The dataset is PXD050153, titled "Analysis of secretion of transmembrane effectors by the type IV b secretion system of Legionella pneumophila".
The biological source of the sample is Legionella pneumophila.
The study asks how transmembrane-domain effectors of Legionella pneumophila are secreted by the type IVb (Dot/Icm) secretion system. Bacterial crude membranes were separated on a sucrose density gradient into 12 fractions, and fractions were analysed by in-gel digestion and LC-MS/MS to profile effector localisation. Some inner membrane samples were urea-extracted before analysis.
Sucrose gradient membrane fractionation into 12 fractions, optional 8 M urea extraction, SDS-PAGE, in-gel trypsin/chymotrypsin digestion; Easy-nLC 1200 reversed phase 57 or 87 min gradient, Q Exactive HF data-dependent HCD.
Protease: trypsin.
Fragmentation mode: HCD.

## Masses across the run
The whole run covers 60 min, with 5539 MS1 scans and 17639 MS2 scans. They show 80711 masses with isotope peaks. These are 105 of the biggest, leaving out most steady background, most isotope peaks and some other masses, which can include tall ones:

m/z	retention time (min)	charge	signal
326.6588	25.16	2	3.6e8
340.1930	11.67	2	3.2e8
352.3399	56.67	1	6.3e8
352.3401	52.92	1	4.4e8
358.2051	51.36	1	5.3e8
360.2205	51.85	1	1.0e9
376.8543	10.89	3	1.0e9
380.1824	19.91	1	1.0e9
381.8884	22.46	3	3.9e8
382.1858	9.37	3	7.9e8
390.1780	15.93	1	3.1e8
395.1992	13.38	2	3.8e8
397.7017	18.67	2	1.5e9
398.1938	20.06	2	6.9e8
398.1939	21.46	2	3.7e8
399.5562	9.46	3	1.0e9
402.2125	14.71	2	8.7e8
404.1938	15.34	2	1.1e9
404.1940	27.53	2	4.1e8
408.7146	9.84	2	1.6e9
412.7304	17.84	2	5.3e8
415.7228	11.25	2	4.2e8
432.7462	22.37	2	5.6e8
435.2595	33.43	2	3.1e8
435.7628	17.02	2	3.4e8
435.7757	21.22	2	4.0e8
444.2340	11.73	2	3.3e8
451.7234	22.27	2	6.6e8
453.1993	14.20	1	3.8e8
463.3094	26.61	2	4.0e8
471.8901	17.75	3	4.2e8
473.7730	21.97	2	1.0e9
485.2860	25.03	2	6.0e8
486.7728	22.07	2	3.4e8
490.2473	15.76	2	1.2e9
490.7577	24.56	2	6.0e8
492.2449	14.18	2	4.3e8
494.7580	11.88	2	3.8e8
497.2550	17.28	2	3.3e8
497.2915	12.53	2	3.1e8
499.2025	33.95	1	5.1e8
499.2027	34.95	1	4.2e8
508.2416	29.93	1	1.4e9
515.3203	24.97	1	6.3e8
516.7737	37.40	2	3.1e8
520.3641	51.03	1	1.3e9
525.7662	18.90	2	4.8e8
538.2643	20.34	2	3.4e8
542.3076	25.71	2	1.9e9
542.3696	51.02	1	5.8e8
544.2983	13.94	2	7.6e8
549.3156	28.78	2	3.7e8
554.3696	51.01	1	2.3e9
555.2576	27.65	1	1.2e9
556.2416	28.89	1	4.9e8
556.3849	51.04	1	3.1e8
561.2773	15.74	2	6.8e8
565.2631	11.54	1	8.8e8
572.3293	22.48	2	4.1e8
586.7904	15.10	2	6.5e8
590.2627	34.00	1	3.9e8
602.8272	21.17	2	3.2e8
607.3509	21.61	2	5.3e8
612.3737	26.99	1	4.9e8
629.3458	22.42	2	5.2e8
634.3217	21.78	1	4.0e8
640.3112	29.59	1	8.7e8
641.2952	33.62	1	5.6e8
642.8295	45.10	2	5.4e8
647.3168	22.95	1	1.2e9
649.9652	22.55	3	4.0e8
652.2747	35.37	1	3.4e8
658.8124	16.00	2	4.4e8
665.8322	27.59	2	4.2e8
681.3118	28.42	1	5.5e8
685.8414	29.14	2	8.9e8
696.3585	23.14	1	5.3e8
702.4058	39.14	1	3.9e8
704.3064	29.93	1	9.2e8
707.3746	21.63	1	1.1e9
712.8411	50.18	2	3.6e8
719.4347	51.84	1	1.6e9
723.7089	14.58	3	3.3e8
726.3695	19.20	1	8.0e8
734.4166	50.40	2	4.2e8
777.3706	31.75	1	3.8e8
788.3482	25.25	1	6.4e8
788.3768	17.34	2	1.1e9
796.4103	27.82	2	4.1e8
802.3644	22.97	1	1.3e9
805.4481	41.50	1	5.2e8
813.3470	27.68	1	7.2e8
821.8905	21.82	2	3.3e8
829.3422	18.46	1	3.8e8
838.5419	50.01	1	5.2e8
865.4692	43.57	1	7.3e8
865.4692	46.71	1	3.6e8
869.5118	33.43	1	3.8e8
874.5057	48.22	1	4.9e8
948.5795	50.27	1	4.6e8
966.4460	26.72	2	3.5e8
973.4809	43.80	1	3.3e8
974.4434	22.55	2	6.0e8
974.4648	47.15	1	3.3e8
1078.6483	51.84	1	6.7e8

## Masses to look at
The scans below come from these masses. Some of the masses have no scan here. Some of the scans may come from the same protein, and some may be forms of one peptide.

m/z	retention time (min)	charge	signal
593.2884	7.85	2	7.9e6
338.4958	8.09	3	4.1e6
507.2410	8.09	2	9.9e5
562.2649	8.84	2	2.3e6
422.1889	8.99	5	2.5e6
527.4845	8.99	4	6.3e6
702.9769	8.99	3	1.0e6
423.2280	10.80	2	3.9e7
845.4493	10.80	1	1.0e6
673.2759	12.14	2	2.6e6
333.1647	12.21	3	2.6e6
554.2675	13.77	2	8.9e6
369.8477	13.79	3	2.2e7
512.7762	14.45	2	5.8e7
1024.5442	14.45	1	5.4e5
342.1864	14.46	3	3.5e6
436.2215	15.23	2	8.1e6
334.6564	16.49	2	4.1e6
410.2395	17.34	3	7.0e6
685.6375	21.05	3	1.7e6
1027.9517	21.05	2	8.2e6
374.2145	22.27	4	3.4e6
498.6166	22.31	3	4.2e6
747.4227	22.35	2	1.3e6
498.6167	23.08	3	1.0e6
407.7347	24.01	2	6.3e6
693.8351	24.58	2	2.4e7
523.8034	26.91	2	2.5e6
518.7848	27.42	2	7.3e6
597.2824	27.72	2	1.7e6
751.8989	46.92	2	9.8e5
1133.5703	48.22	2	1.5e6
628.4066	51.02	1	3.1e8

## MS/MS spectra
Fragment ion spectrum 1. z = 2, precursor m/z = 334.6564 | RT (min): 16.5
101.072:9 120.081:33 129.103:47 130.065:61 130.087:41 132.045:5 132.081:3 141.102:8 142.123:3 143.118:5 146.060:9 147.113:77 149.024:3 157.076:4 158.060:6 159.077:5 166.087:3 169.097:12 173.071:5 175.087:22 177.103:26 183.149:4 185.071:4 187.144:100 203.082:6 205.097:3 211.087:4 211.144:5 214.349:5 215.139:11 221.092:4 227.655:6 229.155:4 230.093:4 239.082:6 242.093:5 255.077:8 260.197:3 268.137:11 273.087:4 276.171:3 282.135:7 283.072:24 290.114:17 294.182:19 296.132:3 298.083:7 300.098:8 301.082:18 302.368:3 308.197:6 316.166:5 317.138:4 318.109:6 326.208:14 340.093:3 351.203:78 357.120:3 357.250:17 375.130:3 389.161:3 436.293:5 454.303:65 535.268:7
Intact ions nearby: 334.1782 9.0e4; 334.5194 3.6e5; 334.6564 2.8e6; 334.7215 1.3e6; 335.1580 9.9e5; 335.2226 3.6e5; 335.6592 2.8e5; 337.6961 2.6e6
Interpretation: unassigned

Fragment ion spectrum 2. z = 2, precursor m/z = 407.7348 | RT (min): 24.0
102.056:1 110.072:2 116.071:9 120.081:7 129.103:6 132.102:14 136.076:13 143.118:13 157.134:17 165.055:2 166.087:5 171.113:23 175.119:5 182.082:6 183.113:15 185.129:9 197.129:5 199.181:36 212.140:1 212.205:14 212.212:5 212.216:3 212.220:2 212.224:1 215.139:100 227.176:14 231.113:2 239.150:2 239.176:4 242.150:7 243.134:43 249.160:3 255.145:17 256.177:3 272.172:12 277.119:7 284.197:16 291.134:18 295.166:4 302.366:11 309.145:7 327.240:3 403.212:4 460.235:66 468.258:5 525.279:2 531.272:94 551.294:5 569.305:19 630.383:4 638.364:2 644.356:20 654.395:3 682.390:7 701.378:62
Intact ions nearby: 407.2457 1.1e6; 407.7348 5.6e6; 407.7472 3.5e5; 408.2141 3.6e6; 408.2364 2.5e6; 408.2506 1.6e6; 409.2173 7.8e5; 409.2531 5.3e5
Interpretation: LGLAGMPR
Est. probability: 0.99
Other possibilities: n/a
Peak identities: 143.118 -> a2; 157.134 -> internal LA-CO; 171.113 -> b2; 175.119 -> y1; 185.129 -> internal LA; 242.150 -> internal GLA; 255.145 -> y2-NH3; 272.172 -> y2; 284.197 -> b3; 403.212 -> y3; 460.235 -> y4; 531.272 -> y5; 644.356 -> y6; 701.378 -> y7

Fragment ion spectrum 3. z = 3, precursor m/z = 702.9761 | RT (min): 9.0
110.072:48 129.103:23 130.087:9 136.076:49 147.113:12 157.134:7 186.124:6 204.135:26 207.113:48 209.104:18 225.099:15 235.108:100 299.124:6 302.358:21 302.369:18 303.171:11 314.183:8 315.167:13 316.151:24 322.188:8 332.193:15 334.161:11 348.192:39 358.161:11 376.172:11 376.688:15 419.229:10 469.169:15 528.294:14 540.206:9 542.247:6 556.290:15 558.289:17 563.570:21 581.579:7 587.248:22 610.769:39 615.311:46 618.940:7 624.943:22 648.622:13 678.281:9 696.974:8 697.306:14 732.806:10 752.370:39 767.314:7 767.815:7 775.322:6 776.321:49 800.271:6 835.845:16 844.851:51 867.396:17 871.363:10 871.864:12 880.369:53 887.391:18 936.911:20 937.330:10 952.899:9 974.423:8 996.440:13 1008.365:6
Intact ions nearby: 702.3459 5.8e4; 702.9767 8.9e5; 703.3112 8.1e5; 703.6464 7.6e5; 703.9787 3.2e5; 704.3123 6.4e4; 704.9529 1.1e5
Interpretation: YAIAHSEDSHEDHGPEQGK
Est. probability: 0.99
Other possibilities: n/a
Peak identities: 110.072 -> H immonium; 129.103 -> y1-H2O; 130.087 -> y1-NH3; 136.076 -> Y immonium; 147.113 -> y1; 186.124 -> y2-H2O; 204.135 -> y2; 207.113 -> a2; 209.104 -> internal AH; 225.099 -> internal HS; 235.108 -> b2; 314.183 -> y3-H2O; 315.167 -> y3-NH3; 322.188 -> internal IAH; 332.193 -> y3; 348.192 -> b3; 376.688 -> y7^2+; 419.229 -> b4; 469.169 -> internal HSED; 528.294 -> a5; 556.290 -> b5; 558.289 -> y5; 587.248 -> y16^3+; 610.769 -> y11^2+; 615.311 -> y6; 624.943 -> y17^3+; 648.622 -> y18^3+; 678.281 -> b12^2+; 696.974 -> p-H2O^3+; 697.306 -> p-NH3^3+; 732.806 -> y13^2+; 752.370 -> y7; 767.314 -> y14-H2O^2+; 767.815 -> y14-H2O^2+ isotope; 775.322 -> b14^2+; 776.321 -> y14^2+; 835.845 -> y15-H2O^2+; 844.851 -> y15^2+; 867.396 -> y8; 871.363 -> y16-H2O^2+; 871.864 -> y16-H2O^2+ isotope; 880.369 -> y16^2+; 887.391 -> b8; 936.911 -> y17^2+; 974.423 -> b9; 996.440 -> y9

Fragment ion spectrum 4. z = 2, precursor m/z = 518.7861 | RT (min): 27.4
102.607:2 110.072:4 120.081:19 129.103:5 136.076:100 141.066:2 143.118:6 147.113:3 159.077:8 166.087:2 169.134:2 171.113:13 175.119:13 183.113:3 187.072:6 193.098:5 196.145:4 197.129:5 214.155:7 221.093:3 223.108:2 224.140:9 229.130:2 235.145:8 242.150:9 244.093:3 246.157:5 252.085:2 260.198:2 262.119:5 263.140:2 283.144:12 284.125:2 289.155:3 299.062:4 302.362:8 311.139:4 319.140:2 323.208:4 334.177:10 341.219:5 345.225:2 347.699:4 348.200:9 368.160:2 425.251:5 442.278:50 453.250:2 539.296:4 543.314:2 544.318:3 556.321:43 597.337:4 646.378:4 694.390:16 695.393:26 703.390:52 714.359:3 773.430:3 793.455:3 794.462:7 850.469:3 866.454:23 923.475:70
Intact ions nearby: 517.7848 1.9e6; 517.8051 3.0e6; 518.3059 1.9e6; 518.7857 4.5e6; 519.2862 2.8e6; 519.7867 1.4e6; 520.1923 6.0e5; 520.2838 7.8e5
Interpretation: IGYFNPVAR
Est. probability: 0.99
Other possibilities: n/a
Peak identities: 120.081 -> F immonium; 136.076 -> Y immonium; 143.118 -> a2; 169.134 -> internal PV-CO; 171.113 -> b2; 175.119 -> y1; 193.098 -> internal GY-CO; 197.129 -> internal PV; 221.093 -> internal GY; 229.130 -> y2-NH3; 246.157 -> y2; 262.119 -> internal FN; 283.144 -> internal YF-CO; 311.139 -> internal YF; 334.177 -> b3; 345.225 -> y3; 368.160 -> internal GYF; 425.251 -> y4-NH3; 442.278 -> y4; 539.296 -> y5-NH3; 556.321 -> y5; 703.390 -> y6; 866.454 -> y7; 923.475 -> y8

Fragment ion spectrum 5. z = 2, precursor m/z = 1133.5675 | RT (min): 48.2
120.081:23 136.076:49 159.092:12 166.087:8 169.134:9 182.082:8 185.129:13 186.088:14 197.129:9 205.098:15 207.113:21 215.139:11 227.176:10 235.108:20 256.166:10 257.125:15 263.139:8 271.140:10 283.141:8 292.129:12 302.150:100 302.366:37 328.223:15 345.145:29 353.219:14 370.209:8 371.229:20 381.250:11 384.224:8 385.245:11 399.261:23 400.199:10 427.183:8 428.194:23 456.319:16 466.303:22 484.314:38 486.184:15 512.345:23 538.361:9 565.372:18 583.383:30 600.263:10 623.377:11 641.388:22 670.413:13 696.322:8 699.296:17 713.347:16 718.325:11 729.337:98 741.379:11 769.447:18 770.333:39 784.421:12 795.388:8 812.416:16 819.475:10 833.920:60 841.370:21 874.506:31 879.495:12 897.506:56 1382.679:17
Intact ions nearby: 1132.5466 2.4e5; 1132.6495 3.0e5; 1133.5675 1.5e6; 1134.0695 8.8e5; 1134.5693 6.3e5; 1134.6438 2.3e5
Interpretation: LLTALEQQPDSADVNAALAYY
Est. probability: 0.99
Other possibilities: n/a
Peak identities: 136.076 -> Y immonium; 182.082 -> y1; 227.176 -> b2; 256.166 -> internal AAL; 257.125 -> internal NAA; 328.223 -> b3; 345.145 -> y2; 370.209 -> internal NAAL; 381.250 -> b4-H2O; 399.261 -> b4; 486.184 -> internal PDSAD; 512.345 -> b5; 623.377 -> b6-H2O; 641.388 -> b6; 769.447 -> b7; 879.495 -> b8-H2O; 897.506 -> b8; 1382.679 -> b13

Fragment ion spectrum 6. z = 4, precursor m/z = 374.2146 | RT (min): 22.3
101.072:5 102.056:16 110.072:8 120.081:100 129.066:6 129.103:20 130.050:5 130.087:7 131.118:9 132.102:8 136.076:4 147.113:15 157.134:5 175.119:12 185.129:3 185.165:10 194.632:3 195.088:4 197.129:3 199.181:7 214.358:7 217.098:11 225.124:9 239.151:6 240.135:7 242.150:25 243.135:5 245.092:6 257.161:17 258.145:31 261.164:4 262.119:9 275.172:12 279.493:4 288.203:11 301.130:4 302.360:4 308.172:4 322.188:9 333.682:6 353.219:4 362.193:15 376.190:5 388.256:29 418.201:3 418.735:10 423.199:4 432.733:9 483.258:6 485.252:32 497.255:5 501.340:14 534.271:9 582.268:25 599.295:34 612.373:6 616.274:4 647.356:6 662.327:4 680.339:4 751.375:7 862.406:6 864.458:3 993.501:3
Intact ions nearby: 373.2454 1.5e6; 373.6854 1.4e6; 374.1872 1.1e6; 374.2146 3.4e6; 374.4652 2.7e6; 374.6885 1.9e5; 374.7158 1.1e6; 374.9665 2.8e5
Interpretation: IGHDKEALELLQK
Est. probability: 0.99
Other possibilities: n/a
Peak identities: 101.072 -> Q immonium; 102.056 -> E immonium; 110.072 -> H immonium; 129.103 -> y1-H2O; 130.087 -> y1-NH3; 147.113 -> y1; 194.632 -> y3^2+; 257.161 -> y2-H2O; 258.145 -> y2-NH3; 275.172 -> y2; 308.172 -> b3; 376.190 -> b7^2+; 388.256 -> y3; 423.199 -> b4; 432.733 -> b8^2+; 497.255 -> b9^2+; 501.340 -> y4; 534.271 -> b5-NH3; 612.373 -> y5-H2O; 662.327 -> b6-H2O; 680.339 -> b6; 751.375 -> b7; 864.458 -> b8; 993.501 -> b9

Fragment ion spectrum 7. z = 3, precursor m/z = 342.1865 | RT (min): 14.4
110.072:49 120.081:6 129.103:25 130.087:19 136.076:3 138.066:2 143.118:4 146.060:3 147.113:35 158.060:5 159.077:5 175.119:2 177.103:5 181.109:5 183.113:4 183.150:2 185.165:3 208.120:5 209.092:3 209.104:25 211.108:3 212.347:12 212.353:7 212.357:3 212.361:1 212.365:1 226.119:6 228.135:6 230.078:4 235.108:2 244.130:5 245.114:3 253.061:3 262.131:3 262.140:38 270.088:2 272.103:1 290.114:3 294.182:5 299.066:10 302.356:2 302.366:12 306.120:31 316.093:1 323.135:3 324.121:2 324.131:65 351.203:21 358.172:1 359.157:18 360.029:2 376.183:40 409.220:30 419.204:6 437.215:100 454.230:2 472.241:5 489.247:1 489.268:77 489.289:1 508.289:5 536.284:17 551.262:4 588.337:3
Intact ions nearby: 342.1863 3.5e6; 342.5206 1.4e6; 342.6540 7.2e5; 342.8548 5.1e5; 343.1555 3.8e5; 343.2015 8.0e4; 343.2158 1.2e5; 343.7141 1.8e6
Interpretation: HADLVLNDK
Est. probability: 0.99
Other possibilities: n/a
Peak identities: 110.072 -> H immonium; 129.103 -> y1-H2O; 130.087 -> y1-NH3; 147.113 -> y1; 181.109 -> a2; 209.104 -> b2; 228.135 -> internal LN; 230.078 -> internal ND; 244.130 -> y2-H2O; 245.114 -> y2-NH3; 262.140 -> y2; 306.120 -> b3-H2O; 324.131 -> b3; 358.172 -> y3-H2O; 359.157 -> y3-NH3; 376.183 -> y3; 409.220 -> a4; 419.204 -> b4-H2O; 437.215 -> b4; 472.241 -> y4-NH3; 489.268 -> y4; 508.289 -> a5; 536.284 -> b5; 588.337 -> y5

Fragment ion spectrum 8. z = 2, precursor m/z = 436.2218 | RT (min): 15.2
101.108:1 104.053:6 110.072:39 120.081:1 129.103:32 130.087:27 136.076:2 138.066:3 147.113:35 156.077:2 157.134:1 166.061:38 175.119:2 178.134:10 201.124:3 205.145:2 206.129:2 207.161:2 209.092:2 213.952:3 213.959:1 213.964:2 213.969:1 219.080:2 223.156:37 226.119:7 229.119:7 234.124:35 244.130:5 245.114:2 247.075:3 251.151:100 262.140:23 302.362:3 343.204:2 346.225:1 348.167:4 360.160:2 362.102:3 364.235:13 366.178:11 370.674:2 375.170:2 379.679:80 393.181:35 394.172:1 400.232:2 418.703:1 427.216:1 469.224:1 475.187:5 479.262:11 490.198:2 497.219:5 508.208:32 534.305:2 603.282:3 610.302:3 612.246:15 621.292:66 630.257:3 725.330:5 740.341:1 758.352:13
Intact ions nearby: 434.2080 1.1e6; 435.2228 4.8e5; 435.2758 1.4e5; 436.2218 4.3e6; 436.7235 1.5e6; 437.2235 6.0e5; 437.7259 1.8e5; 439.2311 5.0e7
Interpretation: LHIDMDK
Est. probability: 0.99
Other possibilities: n/a
Peak identities: 101.108 -> K immonium; 104.053 -> M immonium; 110.072 -> H immonium; 129.103 -> y1-H2O; 130.087 -> y1-NH3; 147.113 -> y1; 201.124 -> internal ID-CO; 219.080 -> internal DM-CO; 223.156 -> a2; 229.119 -> internal ID; 244.130 -> y2-H2O; 245.114 -> y2-NH3; 247.075 -> internal DM; 251.151 -> b2; 262.140 -> y2; 346.225 -> b3-H2O; 360.160 -> internal IDM; 362.102 -> internal DMD; 364.235 -> b3; 366.178 -> internal HID; 370.674 -> y6-H2O^2+; 375.170 -> y3-H2O; 379.679 -> y6^2+; 393.181 -> y3; 427.216 -> p-H2O^2+; 475.187 -> internal IDMD; 479.262 -> b4; 490.198 -> y4-H2O; 497.219 -> internal HIDM; 508.208 -> y4; 603.282 -> y5-H2O; 610.302 -> b5; 621.292 -> y5; 725.330 -> b6; 740.341 -> y6-H2O; 758.352 -> y6

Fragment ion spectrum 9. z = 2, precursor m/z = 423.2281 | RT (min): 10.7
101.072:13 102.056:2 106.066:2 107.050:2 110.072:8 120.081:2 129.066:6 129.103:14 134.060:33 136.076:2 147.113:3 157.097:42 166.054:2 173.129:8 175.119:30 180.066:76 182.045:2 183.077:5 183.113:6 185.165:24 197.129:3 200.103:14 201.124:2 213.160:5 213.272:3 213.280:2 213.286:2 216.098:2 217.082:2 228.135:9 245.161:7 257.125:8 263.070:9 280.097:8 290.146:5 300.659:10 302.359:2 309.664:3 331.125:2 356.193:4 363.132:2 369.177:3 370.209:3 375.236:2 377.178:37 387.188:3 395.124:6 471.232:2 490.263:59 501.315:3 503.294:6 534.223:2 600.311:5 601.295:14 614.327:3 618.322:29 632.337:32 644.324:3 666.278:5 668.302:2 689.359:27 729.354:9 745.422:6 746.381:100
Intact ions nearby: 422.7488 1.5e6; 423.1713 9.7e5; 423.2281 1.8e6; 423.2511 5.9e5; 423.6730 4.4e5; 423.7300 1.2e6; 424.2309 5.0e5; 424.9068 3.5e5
Interpretation: VGAQLSDR
Est. probability: 0.99
Other possibilities: n/a
Peak identities: 101.072 -> Q immonium; 129.066 -> internal GA; 129.103 -> a2; 157.097 -> b2; 173.129 -> internal LS-CO; 175.119 -> y1; 183.113 -> internal LS-H2O; 200.103 -> internal AQ; 201.124 -> internal LS; 228.135 -> b3; 257.125 -> internal GAQ; 290.146 -> y2; 300.659 -> y5-H2O^2+; 309.664 -> y5^2+; 356.193 -> b4; 370.209 -> internal GAQL; 377.178 -> y3; 490.263 -> y4; 600.311 -> y5-H2O; 601.295 -> y5-NH3; 618.322 -> y5; 689.359 -> y6; 729.354 -> y7-NH3; 746.381 -> y7

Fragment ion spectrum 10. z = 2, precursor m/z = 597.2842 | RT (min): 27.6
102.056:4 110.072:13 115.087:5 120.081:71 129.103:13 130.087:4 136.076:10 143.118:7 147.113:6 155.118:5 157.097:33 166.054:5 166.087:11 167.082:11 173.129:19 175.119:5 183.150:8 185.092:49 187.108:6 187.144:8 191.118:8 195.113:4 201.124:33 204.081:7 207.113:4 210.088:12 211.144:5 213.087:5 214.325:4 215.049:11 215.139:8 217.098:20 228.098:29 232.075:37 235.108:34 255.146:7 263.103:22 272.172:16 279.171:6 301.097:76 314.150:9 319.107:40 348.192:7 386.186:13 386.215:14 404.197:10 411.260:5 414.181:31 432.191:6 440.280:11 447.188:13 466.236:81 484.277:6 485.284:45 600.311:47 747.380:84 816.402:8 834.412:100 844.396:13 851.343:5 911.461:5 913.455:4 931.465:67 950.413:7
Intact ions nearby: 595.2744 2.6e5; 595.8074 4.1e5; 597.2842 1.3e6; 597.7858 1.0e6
Interpretation: FDPSFDVNPR
Est. probability: 0.99
Other possibilities: n/a
Peak identities: 120.081 -> F immonium; 157.097 -> internal PS-CO; 167.082 -> internal PS-H2O; 175.119 -> y1; 185.092 -> internal PS; 213.087 -> internal DP; 235.108 -> a2; 255.146 -> y2-NH3; 263.103 -> b2; 272.172 -> y2; 386.215 -> y3; 447.188 -> b4; 466.236 -> y8^2+; 485.284 -> y4; 600.311 -> y5; 747.380 -> y6; 816.402 -> y7-H2O; 834.412 -> y7; 913.455 -> y8-H2O; 931.465 -> y8

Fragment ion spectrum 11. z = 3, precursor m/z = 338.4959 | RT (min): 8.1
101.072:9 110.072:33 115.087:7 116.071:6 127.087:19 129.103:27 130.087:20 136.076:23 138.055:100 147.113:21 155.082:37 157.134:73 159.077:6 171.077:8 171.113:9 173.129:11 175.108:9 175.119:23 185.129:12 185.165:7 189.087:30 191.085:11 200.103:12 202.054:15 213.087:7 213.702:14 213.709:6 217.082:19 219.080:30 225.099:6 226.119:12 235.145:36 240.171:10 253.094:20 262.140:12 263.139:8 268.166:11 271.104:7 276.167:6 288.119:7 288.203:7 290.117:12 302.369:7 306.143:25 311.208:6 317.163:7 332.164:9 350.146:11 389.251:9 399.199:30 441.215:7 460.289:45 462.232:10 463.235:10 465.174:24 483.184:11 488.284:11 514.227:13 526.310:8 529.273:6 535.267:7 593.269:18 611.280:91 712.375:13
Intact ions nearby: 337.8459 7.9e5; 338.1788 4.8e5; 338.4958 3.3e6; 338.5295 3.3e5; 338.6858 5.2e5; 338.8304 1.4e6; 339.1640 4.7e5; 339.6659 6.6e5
Interpretation: AM(ox)AIPDHDK
Est. probability: 0.99
Other possibilities: n/a
Peak identities: 110.072 -> H immonium; 129.103 -> y1-H2O; 130.087 -> y1-NH3; 147.113 -> y1; 155.082 -> b2-CH4SO; 191.085 -> a2; 200.103 -> y3^2+; 219.080 -> b2; 226.119 -> b3-CH4SO; 262.140 -> y2; 290.117 -> b3; 306.143 -> y5^2+; 317.163 -> p-CH4SO^3+; 332.164 -> internal M(ox)AI; 350.146 -> internal PDH; 399.199 -> y3; 463.235 -> internal IPDH; 465.174 -> internal PDHD; 514.227 -> y4; 593.269 -> y5-H2O; 611.280 -> y5

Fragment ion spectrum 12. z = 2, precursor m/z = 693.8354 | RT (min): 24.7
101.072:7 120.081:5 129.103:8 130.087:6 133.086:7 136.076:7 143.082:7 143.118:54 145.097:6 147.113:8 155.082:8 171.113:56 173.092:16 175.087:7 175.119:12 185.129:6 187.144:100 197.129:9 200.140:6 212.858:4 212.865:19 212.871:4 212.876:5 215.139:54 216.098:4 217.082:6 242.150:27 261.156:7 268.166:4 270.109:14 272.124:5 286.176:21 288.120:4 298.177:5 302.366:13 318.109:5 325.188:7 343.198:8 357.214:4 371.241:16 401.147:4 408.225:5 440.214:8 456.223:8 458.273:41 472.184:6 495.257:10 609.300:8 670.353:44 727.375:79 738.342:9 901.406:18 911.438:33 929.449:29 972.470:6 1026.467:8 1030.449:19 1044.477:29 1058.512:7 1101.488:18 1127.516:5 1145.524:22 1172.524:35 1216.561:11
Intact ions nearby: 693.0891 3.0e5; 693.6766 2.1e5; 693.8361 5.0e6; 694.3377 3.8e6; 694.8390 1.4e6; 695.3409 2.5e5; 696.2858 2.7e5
Interpretation: TLAAEYENSFNK
Est. probability: 0.99
Other possibilities: n/a
Peak identities: 120.081 -> F immonium; 129.103 -> y1-H2O; 130.087 -> y1-NH3; 136.076 -> Y immonium; 147.113 -> y1; 187.144 -> a2; 197.129 -> b2-H2O; 215.139 -> b2; 261.156 -> y2; 268.166 -> b3-H2O; 272.124 -> internal AAE; 286.176 -> b3; 357.214 -> b4; 408.225 -> y3; 495.257 -> y4; 609.300 -> y5; 738.342 -> y6; 901.406 -> y7; 1030.449 -> y8; 1101.488 -> y9; 1172.524 -> y10

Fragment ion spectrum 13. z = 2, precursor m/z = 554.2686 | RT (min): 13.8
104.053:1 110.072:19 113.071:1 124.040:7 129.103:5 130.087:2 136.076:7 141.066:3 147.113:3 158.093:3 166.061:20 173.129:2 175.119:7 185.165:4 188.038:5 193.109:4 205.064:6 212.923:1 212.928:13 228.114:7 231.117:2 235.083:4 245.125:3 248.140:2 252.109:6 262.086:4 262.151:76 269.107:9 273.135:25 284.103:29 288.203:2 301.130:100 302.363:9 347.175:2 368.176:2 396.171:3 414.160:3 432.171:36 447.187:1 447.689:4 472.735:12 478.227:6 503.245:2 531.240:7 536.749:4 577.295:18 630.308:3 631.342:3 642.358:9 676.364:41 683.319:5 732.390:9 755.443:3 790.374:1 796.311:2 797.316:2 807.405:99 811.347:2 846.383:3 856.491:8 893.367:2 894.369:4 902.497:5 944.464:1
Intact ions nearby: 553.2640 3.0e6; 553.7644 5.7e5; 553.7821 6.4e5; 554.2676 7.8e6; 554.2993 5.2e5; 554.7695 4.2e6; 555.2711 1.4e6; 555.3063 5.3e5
Interpretation: YHMVVTDSR
Est. probability: 0.99
Other possibilities: n/a
Peak identities: 104.053 -> M immonium; 110.072 -> H immonium; 136.076 -> Y immonium; 158.093 -> y1-NH3; 175.119 -> y1; 231.117 -> internal MV; 245.125 -> y2-NH3; 262.151 -> y2; 269.107 -> internal HM; 273.135 -> a2; 301.130 -> b2; 368.176 -> internal HMV; 414.160 -> b3-H2O; 432.171 -> b3; 472.735 -> y8^2+; 478.227 -> y4; 503.245 -> a4; 531.240 -> b4; 577.295 -> y5; 630.308 -> b5; 676.364 -> y6; 790.374 -> y7-NH3; 807.405 -> y7; 846.383 -> b7; 944.464 -> y8

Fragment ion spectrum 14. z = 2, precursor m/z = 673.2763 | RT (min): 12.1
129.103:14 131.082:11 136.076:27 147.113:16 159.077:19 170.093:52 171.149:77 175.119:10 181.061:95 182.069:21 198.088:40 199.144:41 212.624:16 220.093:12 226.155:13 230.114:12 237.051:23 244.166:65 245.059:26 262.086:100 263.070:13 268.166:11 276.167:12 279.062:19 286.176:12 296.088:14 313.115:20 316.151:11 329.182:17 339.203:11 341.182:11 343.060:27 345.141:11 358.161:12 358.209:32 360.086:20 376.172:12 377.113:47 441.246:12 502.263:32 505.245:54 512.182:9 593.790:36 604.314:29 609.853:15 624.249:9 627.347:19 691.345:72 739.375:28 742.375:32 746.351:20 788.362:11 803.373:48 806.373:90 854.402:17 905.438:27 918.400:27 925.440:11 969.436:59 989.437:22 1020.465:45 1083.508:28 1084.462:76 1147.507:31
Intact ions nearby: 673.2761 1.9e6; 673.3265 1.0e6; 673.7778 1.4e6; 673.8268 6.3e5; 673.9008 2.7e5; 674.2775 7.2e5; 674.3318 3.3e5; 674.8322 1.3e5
Interpretation: NM(ox)DYDSVM(ox)NPK
Est. probability: 0.99
Other possibilities: n/a
Peak identities: 129.103 -> y1-H2O; 136.076 -> Y immonium; 147.113 -> y1; 198.088 -> b2-CH4SO; 226.155 -> y2-H2O; 244.166 -> y2; 245.059 -> b2-NH3; 262.086 -> b2; 313.115 -> b3-CH4SO; 341.182 -> y3-NH3; 358.209 -> y3; 360.086 -> b3-NH3; 377.113 -> b3; 441.246 -> y4-CH4SO; 505.245 -> y4; 604.314 -> y5; 627.347 -> y6-CH4SO; 691.345 -> y6; 742.375 -> y7-CH4SO; 788.362 -> y7-H2O; 806.373 -> y7; 905.438 -> y8-CH4SO; 969.436 -> y8; 1020.465 -> y9-CH4SO; 1084.462 -> y9

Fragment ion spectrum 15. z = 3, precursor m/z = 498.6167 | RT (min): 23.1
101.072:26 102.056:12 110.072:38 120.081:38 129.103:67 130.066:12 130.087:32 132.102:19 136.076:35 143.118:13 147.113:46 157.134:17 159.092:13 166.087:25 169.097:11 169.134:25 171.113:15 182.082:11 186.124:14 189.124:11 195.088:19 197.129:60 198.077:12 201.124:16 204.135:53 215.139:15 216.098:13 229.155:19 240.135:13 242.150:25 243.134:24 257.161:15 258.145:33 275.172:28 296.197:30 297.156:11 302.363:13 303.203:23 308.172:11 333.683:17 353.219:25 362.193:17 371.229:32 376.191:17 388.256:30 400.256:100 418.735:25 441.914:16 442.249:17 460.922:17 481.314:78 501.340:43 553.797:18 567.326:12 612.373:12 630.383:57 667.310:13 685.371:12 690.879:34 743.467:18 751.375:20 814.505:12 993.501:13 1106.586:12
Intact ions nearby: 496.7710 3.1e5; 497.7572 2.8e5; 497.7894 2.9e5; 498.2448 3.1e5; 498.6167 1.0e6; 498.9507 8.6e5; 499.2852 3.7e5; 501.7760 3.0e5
Same neutral mass as scan 6, in a different charge state. Recurring here: scan 6's b3, b7, b7^2+, b9, y1, y2, y3 and y4.
Interpretation: IGHDKEALELLQK
Est. probability: 0.99
Other possibilities: n/a
Peak identities: 101.072 -> Q immonium; 102.056 -> E immonium; 110.072 -> H immonium; 129.103 -> y1-H2O; 130.087 -> y1-NH3; 143.118 -> a2; 147.113 -> y1; 171.113 -> b2; 257.161 -> y2-H2O; 258.145 -> y2-NH3; 275.172 -> y2; 308.172 -> b3; 371.229 -> y3-NH3; 376.191 -> b7^2+; 388.256 -> y3; 441.914 -> y11^3+; 442.249 -> y11^3+ isotope; 460.922 -> y12^3+; 501.340 -> y4; 553.797 -> b10^2+; 612.373 -> y5-H2O; 630.383 -> y5; 690.879 -> y12^2+; 743.467 -> y6; 751.375 -> b7; 814.505 -> y7; 993.501 -> b9; 1106.586 -> b10

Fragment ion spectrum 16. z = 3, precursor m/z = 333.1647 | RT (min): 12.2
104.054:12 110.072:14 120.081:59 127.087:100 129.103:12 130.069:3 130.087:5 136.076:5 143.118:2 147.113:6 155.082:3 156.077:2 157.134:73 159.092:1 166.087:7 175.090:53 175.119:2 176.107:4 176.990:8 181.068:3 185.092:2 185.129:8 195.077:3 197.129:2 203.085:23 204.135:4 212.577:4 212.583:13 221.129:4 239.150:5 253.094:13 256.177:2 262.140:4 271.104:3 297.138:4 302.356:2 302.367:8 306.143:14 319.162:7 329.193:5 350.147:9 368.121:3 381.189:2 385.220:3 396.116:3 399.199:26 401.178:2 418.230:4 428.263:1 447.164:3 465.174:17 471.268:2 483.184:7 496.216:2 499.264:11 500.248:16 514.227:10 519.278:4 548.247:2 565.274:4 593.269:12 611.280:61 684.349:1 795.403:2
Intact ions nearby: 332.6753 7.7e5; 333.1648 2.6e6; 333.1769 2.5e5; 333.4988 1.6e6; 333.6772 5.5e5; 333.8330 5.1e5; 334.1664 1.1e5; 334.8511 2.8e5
Against scan 11, this peptide measures about 15.99 Da lighter. The peaks in common include that scan's y1, y2, y3, y4, y5 and y5^2+. Moved by the same mass: scan 11's b2 to 203.085.
Interpretation: AMAIPDHDK
Est. probability: 0.99
Other possibilities: n/a
Peak identities: 104.054 -> M immonium; 110.072 -> H immonium; 129.103 -> y1-H2O; 130.087 -> y1-NH3; 147.113 -> y1; 175.090 -> a2; 203.085 -> b2; 262.140 -> y2; 297.138 -> y5-H2O^2+; 306.143 -> y5^2+; 350.147 -> internal PDH; 368.121 -> internal DHD; 381.189 -> y3-H2O; 399.199 -> y3; 465.174 -> internal PDHD; 496.216 -> y4-H2O; 514.227 -> y4; 593.269 -> y5-H2O; 611.280 -> y5; 795.403 -> y7

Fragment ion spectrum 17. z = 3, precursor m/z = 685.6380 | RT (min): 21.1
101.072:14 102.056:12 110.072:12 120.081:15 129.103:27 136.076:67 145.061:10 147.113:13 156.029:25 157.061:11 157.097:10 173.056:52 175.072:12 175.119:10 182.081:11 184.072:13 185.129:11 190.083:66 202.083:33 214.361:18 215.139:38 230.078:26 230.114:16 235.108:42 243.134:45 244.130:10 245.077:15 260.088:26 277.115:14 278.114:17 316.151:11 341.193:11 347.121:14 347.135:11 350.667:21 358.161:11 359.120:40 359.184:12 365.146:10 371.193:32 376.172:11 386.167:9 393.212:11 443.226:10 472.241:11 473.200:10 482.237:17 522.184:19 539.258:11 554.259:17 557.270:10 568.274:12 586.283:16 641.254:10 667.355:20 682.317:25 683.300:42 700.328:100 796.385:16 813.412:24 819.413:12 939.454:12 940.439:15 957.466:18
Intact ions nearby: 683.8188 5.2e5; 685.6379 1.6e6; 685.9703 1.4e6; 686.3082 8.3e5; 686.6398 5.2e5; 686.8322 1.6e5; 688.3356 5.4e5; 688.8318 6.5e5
Interpretation: LEQTNNISGVNDEYNSSNG
Est. probability: 0.99
Other possibilities: n/a
Peak identities: 101.072 -> Q immonium; 102.056 -> E immonium; 129.103 -> internal GV-CO; 136.076 -> Y immonium; 145.061 -> internal SG; 157.061 -> internal SS-H2O; 157.097 -> internal GV; 173.056 -> y2-NH3; 175.072 -> internal SS; 184.072 -> internal NS-H2O; 190.083 -> y2; 202.083 -> internal NS; 215.139 -> a2; 230.078 -> internal ND; 230.114 -> internal QT; 243.134 -> b2; 244.130 -> internal SGV; 245.077 -> internal DE; 260.088 -> y3-NH3; 277.115 -> y3; 278.114 -> internal YN; 347.121 -> y4-NH3; 347.135 -> internal YNS-H2O; 359.120 -> internal NDE; 365.146 -> internal YNS; 371.193 -> b3; 386.167 -> internal GVND; 443.226 -> internal TNNI; 472.241 -> b4; 473.200 -> internal EQTN; 522.184 -> internal NDEY; 568.274 -> b5-H2O; 586.283 -> b5; 641.254 -> y6; 682.317 -> b6-H2O; 683.300 -> b6-NH3; 700.328 -> b6; 796.385 -> b7-NH3; 813.412 -> b7; 939.454 -> b9-H2O; 940.439 -> b9-NH3; 957.466 -> b9

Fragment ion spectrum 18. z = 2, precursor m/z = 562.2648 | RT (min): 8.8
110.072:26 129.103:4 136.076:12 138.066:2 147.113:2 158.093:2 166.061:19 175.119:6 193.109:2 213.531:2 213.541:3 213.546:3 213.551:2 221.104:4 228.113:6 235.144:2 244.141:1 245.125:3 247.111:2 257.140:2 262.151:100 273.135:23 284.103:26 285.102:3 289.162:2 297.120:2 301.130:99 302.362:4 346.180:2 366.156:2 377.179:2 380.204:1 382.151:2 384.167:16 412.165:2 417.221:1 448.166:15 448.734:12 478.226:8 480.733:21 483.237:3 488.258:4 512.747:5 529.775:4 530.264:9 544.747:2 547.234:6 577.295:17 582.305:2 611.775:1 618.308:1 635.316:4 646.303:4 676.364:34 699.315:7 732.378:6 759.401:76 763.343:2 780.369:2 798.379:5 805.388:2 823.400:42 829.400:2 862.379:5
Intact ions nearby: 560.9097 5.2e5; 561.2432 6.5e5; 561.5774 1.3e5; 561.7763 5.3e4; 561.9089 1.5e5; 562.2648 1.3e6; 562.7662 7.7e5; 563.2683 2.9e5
Relative to scan 13, the neutral mass is about 15.99 Da heavier. The peaks in common include that scan's b2, y1, y2, y4, y5 and y6. Shifted by that mass: scan 13's b3 to 448.166, b4 to 547.234, b5 to 646.303, b7 to 862.379, y7 to 823.400.
Interpretation: YHM(ox)VVTDSR
Est. probability: 0.99
Other possibilities: n/a
Peak identities: 110.072 -> H immonium; 136.076 -> Y immonium; 158.093 -> y1-NH3; 175.119 -> y1; 244.141 -> y2-H2O; 245.125 -> y2-NH3; 247.111 -> internal M(ox)V; 262.151 -> y2; 273.135 -> a2; 285.102 -> internal HM(ox); 301.130 -> b2; 346.180 -> internal M(ox)VV; 377.179 -> y3; 384.167 -> b3-CH4SO; 448.166 -> b3; 448.734 -> y8-CH4SO^2+; 478.226 -> y4; 480.733 -> y8^2+; 483.237 -> b4-CH4SO; 530.264 -> p-CH4SO^2+; 547.234 -> b4; 577.295 -> y5; 582.305 -> b5-CH4SO; 618.308 -> a5; 646.303 -> b5; 676.364 -> y6; 759.401 -> y7-CH4SO; 798.379 -> b7-CH4SO; 805.388 -> y7-H2O; 823.400 -> y7; 862.379 -> b7

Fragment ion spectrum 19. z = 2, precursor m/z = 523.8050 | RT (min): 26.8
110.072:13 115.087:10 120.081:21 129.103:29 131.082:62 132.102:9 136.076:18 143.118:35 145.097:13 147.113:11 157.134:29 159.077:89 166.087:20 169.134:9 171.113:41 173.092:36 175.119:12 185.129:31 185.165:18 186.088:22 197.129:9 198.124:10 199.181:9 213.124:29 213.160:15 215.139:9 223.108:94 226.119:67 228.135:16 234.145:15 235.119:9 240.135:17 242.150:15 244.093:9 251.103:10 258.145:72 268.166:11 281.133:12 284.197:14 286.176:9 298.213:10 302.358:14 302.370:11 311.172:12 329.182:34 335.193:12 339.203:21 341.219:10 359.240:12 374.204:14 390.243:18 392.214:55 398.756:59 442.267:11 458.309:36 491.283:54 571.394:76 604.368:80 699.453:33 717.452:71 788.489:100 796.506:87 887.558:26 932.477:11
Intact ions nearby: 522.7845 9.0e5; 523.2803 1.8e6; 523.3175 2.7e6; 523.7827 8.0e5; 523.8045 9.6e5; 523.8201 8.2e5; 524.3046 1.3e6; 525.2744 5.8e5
Interpretation: SYPQIVIAR
Est. probability: 0.99
Other possibilities: n/a
Peak identities: 136.076 -> Y immonium; 175.119 -> y1; 223.108 -> a2; 251.103 -> b2; 284.197 -> internal VIA; 339.203 -> internal PQI; 341.219 -> internal QIV; 359.240 -> y3; 390.243 -> y7-NH3^2+; 398.756 -> y7^2+; 458.309 -> y4; 571.394 -> y5; 699.453 -> y6; 796.506 -> y7

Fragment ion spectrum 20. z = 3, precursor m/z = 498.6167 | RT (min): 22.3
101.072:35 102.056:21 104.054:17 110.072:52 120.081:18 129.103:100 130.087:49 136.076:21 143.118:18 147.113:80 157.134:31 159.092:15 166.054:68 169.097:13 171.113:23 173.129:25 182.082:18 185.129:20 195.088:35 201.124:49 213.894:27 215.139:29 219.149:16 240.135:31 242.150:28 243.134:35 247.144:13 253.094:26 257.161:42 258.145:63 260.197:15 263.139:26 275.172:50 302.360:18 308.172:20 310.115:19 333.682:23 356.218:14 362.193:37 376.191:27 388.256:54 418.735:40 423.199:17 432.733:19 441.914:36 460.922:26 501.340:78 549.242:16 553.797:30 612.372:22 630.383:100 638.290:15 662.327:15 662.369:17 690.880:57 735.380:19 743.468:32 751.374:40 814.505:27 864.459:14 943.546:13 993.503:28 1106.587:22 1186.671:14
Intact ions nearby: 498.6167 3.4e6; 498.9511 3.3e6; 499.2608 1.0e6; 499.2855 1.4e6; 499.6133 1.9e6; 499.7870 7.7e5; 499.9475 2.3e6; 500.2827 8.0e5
The same precursor as scan 15. Shared peaks include scan 15's y3, y4, y5, y6, y7, y11^3+, y12^2+ and y12^3+.
Interpretation: IGHDKEALELLQK
Est. probability: 0.99
Other possibilities: n/a
Peak identities: 101.072 -> Q immonium; 102.056 -> E immonium; 110.072 -> H immonium; 129.103 -> y1-H2O; 130.087 -> y1-NH3; 143.118 -> a2; 147.113 -> y1; 157.134 -> internal AL-CO; 171.113 -> b2; 185.129 -> internal AL; 195.088 -> internal GH; 215.139 -> internal LE-CO; 242.150 -> internal LQ; 243.134 -> internal LE; 253.094 -> internal HD; 257.161 -> y2-H2O; 258.145 -> y2-NH3; 275.172 -> y2; 308.172 -> b3; 310.115 -> internal GHD; 356.218 -> internal LEL; 376.191 -> b7^2+; 388.256 -> y3; 423.199 -> b4; 432.733 -> b8^2+; 441.914 -> y11^3+; 460.922 -> y12^3+; 501.340 -> y4; 553.797 -> b10^2+; 612.372 -> y5-H2O; 630.383 -> y5; 662.327 -> b6-H2O; 662.369 -> y11^2+; 690.880 -> y12^2+; 743.468 -> y6; 751.374 -> b7; 814.505 -> y7; 864.459 -> b8; 943.546 -> y8; 993.503 -> b9; 1106.587 -> b10; 1186.671 -> y10

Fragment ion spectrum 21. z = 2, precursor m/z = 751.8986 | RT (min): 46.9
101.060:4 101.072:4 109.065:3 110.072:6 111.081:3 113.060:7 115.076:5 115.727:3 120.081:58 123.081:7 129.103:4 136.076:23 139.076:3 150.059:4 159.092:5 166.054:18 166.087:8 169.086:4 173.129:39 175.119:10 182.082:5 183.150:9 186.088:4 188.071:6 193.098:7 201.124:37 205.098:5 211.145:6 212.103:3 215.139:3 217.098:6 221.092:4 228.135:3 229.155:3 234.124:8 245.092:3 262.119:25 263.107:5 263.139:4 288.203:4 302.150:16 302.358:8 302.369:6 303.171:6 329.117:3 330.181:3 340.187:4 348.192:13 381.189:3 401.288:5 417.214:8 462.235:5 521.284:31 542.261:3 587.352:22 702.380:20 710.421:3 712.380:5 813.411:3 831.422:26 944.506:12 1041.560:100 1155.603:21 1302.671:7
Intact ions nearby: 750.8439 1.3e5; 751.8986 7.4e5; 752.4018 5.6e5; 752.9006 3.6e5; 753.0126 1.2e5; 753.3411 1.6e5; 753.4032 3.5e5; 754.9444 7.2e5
Interpretation: SLFNPLEDGELLR
Est. probability: 0.99
Other possibilities: n/a
Peak identities: 120.081 -> F immonium; 173.129 -> a2; 175.119 -> y1; 183.150 -> internal PL-CO; 201.124 -> b2; 211.145 -> internal PL; 212.103 -> internal NP; 234.124 -> internal FN-CO; 262.119 -> internal FN; 288.203 -> y2; 330.181 -> b3-H2O; 340.187 -> internal PLE; 348.192 -> b3; 401.288 -> y3; 462.235 -> b4; 521.284 -> y9^2+; 542.261 -> b5-NH3; 587.352 -> y5; 702.380 -> y6; 813.411 -> y7-H2O; 831.422 -> y7; 944.506 -> y8; 1041.560 -> y9; 1155.603 -> y10; 1302.671 -> y11

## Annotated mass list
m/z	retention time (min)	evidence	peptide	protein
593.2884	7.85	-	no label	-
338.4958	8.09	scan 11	AM(ox)AIPDHDK	Fimbrial biogenesis and twitching motility protein PilF (Q5ZV94)
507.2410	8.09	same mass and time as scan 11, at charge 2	AM(ox)AIPDHDK	Fimbrial biogenesis and twitching motility protein PilF (Q5ZV94)
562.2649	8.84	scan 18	YHM(ox)VVTDSR	rpsP
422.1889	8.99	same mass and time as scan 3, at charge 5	YAIAHSEDSHEDHGPEQGK	Cytochrome c oxidase subunit 1 (Q5ZRI5)
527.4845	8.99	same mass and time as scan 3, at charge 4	YAIAHSEDSHEDHGPEQGK	Cytochrome c oxidase subunit 1 (Q5ZRI5)
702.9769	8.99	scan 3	YAIAHSEDSHEDHGPEQGK	Cytochrome c oxidase subunit 1 (Q5ZRI5)
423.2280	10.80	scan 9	VGAQLSDR	rpsP
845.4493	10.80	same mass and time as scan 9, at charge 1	VGAQLSDR	rpsP
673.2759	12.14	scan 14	NM(ox)DYDSVM(ox)NPK	tig
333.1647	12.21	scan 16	AMAIPDHDK	Fimbrial biogenesis and twitching motility protein PilF (Q5ZV94)
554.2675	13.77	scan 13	YHMVVTDSR	rpsP
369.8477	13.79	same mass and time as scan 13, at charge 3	YHMVVTDSR	rpsP
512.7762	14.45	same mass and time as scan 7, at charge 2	HADLVLNDK	Fimbrial biogenesis and twitching motility protein PilF (Q5ZV94)
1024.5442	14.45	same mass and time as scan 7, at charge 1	HADLVLNDK	Fimbrial biogenesis and twitching motility protein PilF (Q5ZV94)
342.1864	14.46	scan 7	HADLVLNDK	Fimbrial biogenesis and twitching motility protein PilF (Q5ZV94)
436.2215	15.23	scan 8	LHIDMDK	rpsP
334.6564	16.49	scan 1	no label	-
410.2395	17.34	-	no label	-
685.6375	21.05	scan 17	LEQTNNISGVNDEYNSSNG	Fimbrial biogenesis and twitching motility protein PilF (Q5ZV94)
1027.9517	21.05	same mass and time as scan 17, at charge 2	LEQTNNISGVNDEYNSSNG	Fimbrial biogenesis and twitching motility protein PilF (Q5ZV94)
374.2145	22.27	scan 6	IGHDKEALELLQK	Fimbrial biogenesis and twitching motility protein PilF (Q5ZV94)
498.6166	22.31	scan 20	IGHDKEALELLQK	Fimbrial biogenesis and twitching motility protein PilF (Q5ZV94)
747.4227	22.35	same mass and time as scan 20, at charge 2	IGHDKEALELLQK	Fimbrial biogenesis and twitching motility protein PilF (Q5ZV94)
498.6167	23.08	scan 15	IGHDKEALELLQK	Fimbrial biogenesis and twitching motility protein PilF (Q5ZV94)
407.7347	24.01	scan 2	LGLAGMPR	Cytochrome c oxidase subunit 1 (Q5ZRI5)
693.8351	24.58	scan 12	TLAAEYENSFNK	Fimbrial biogenesis and twitching motility protein PilF (Q5ZV94)
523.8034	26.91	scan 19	SYPQIVIAR	TolC family protein (A0AAN5PHH6)
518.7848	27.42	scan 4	IGYFNPVAR	rpsP
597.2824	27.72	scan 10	FDPSFDVNPR	TolC family protein (A0AAN5PHH6)
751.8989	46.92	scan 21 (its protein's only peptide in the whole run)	SLFNPLEDGELLR	Serine protein kinase (A0A131N591) (rests on one peptide)
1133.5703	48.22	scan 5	LLTALEQQPDSADVNAALAYY	Fimbrial biogenesis and twitching motility protein PilF (Q5ZV94)
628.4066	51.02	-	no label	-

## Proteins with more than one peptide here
- Scans 2 and 3: 2 peptides of Cytochrome c oxidase subunit 1 (lpg2896, Q5ZRI5). These scans cover residues 3-21 and 452-459 of its 538 residues.
- Scans 4, 8, 9, 13 and 18: 4 peptides of Small ribosomal subunit protein bS16 (rpsP, Q5ZYH3). These scans cover residues 17-25, 36-44, 50-56 and 63-70 of its 86 residues.
- Scans 5, 6, 7, 11, 12, 15, 16, 17 and 20: 6 peptides of Fimbrial biogenesis and twitching motility protein PilF (lpg1546, Q5ZV94). These scans cover residues 64-84, 155-163, 192-213 and 230-260 of its 260 residues.
- Scans 10 and 19: 2 peptides of TolC family protein (JBJ86_06840, A0AAN5PHH6). These scans cover residues 44-52 and 69-78 of its 465 residues.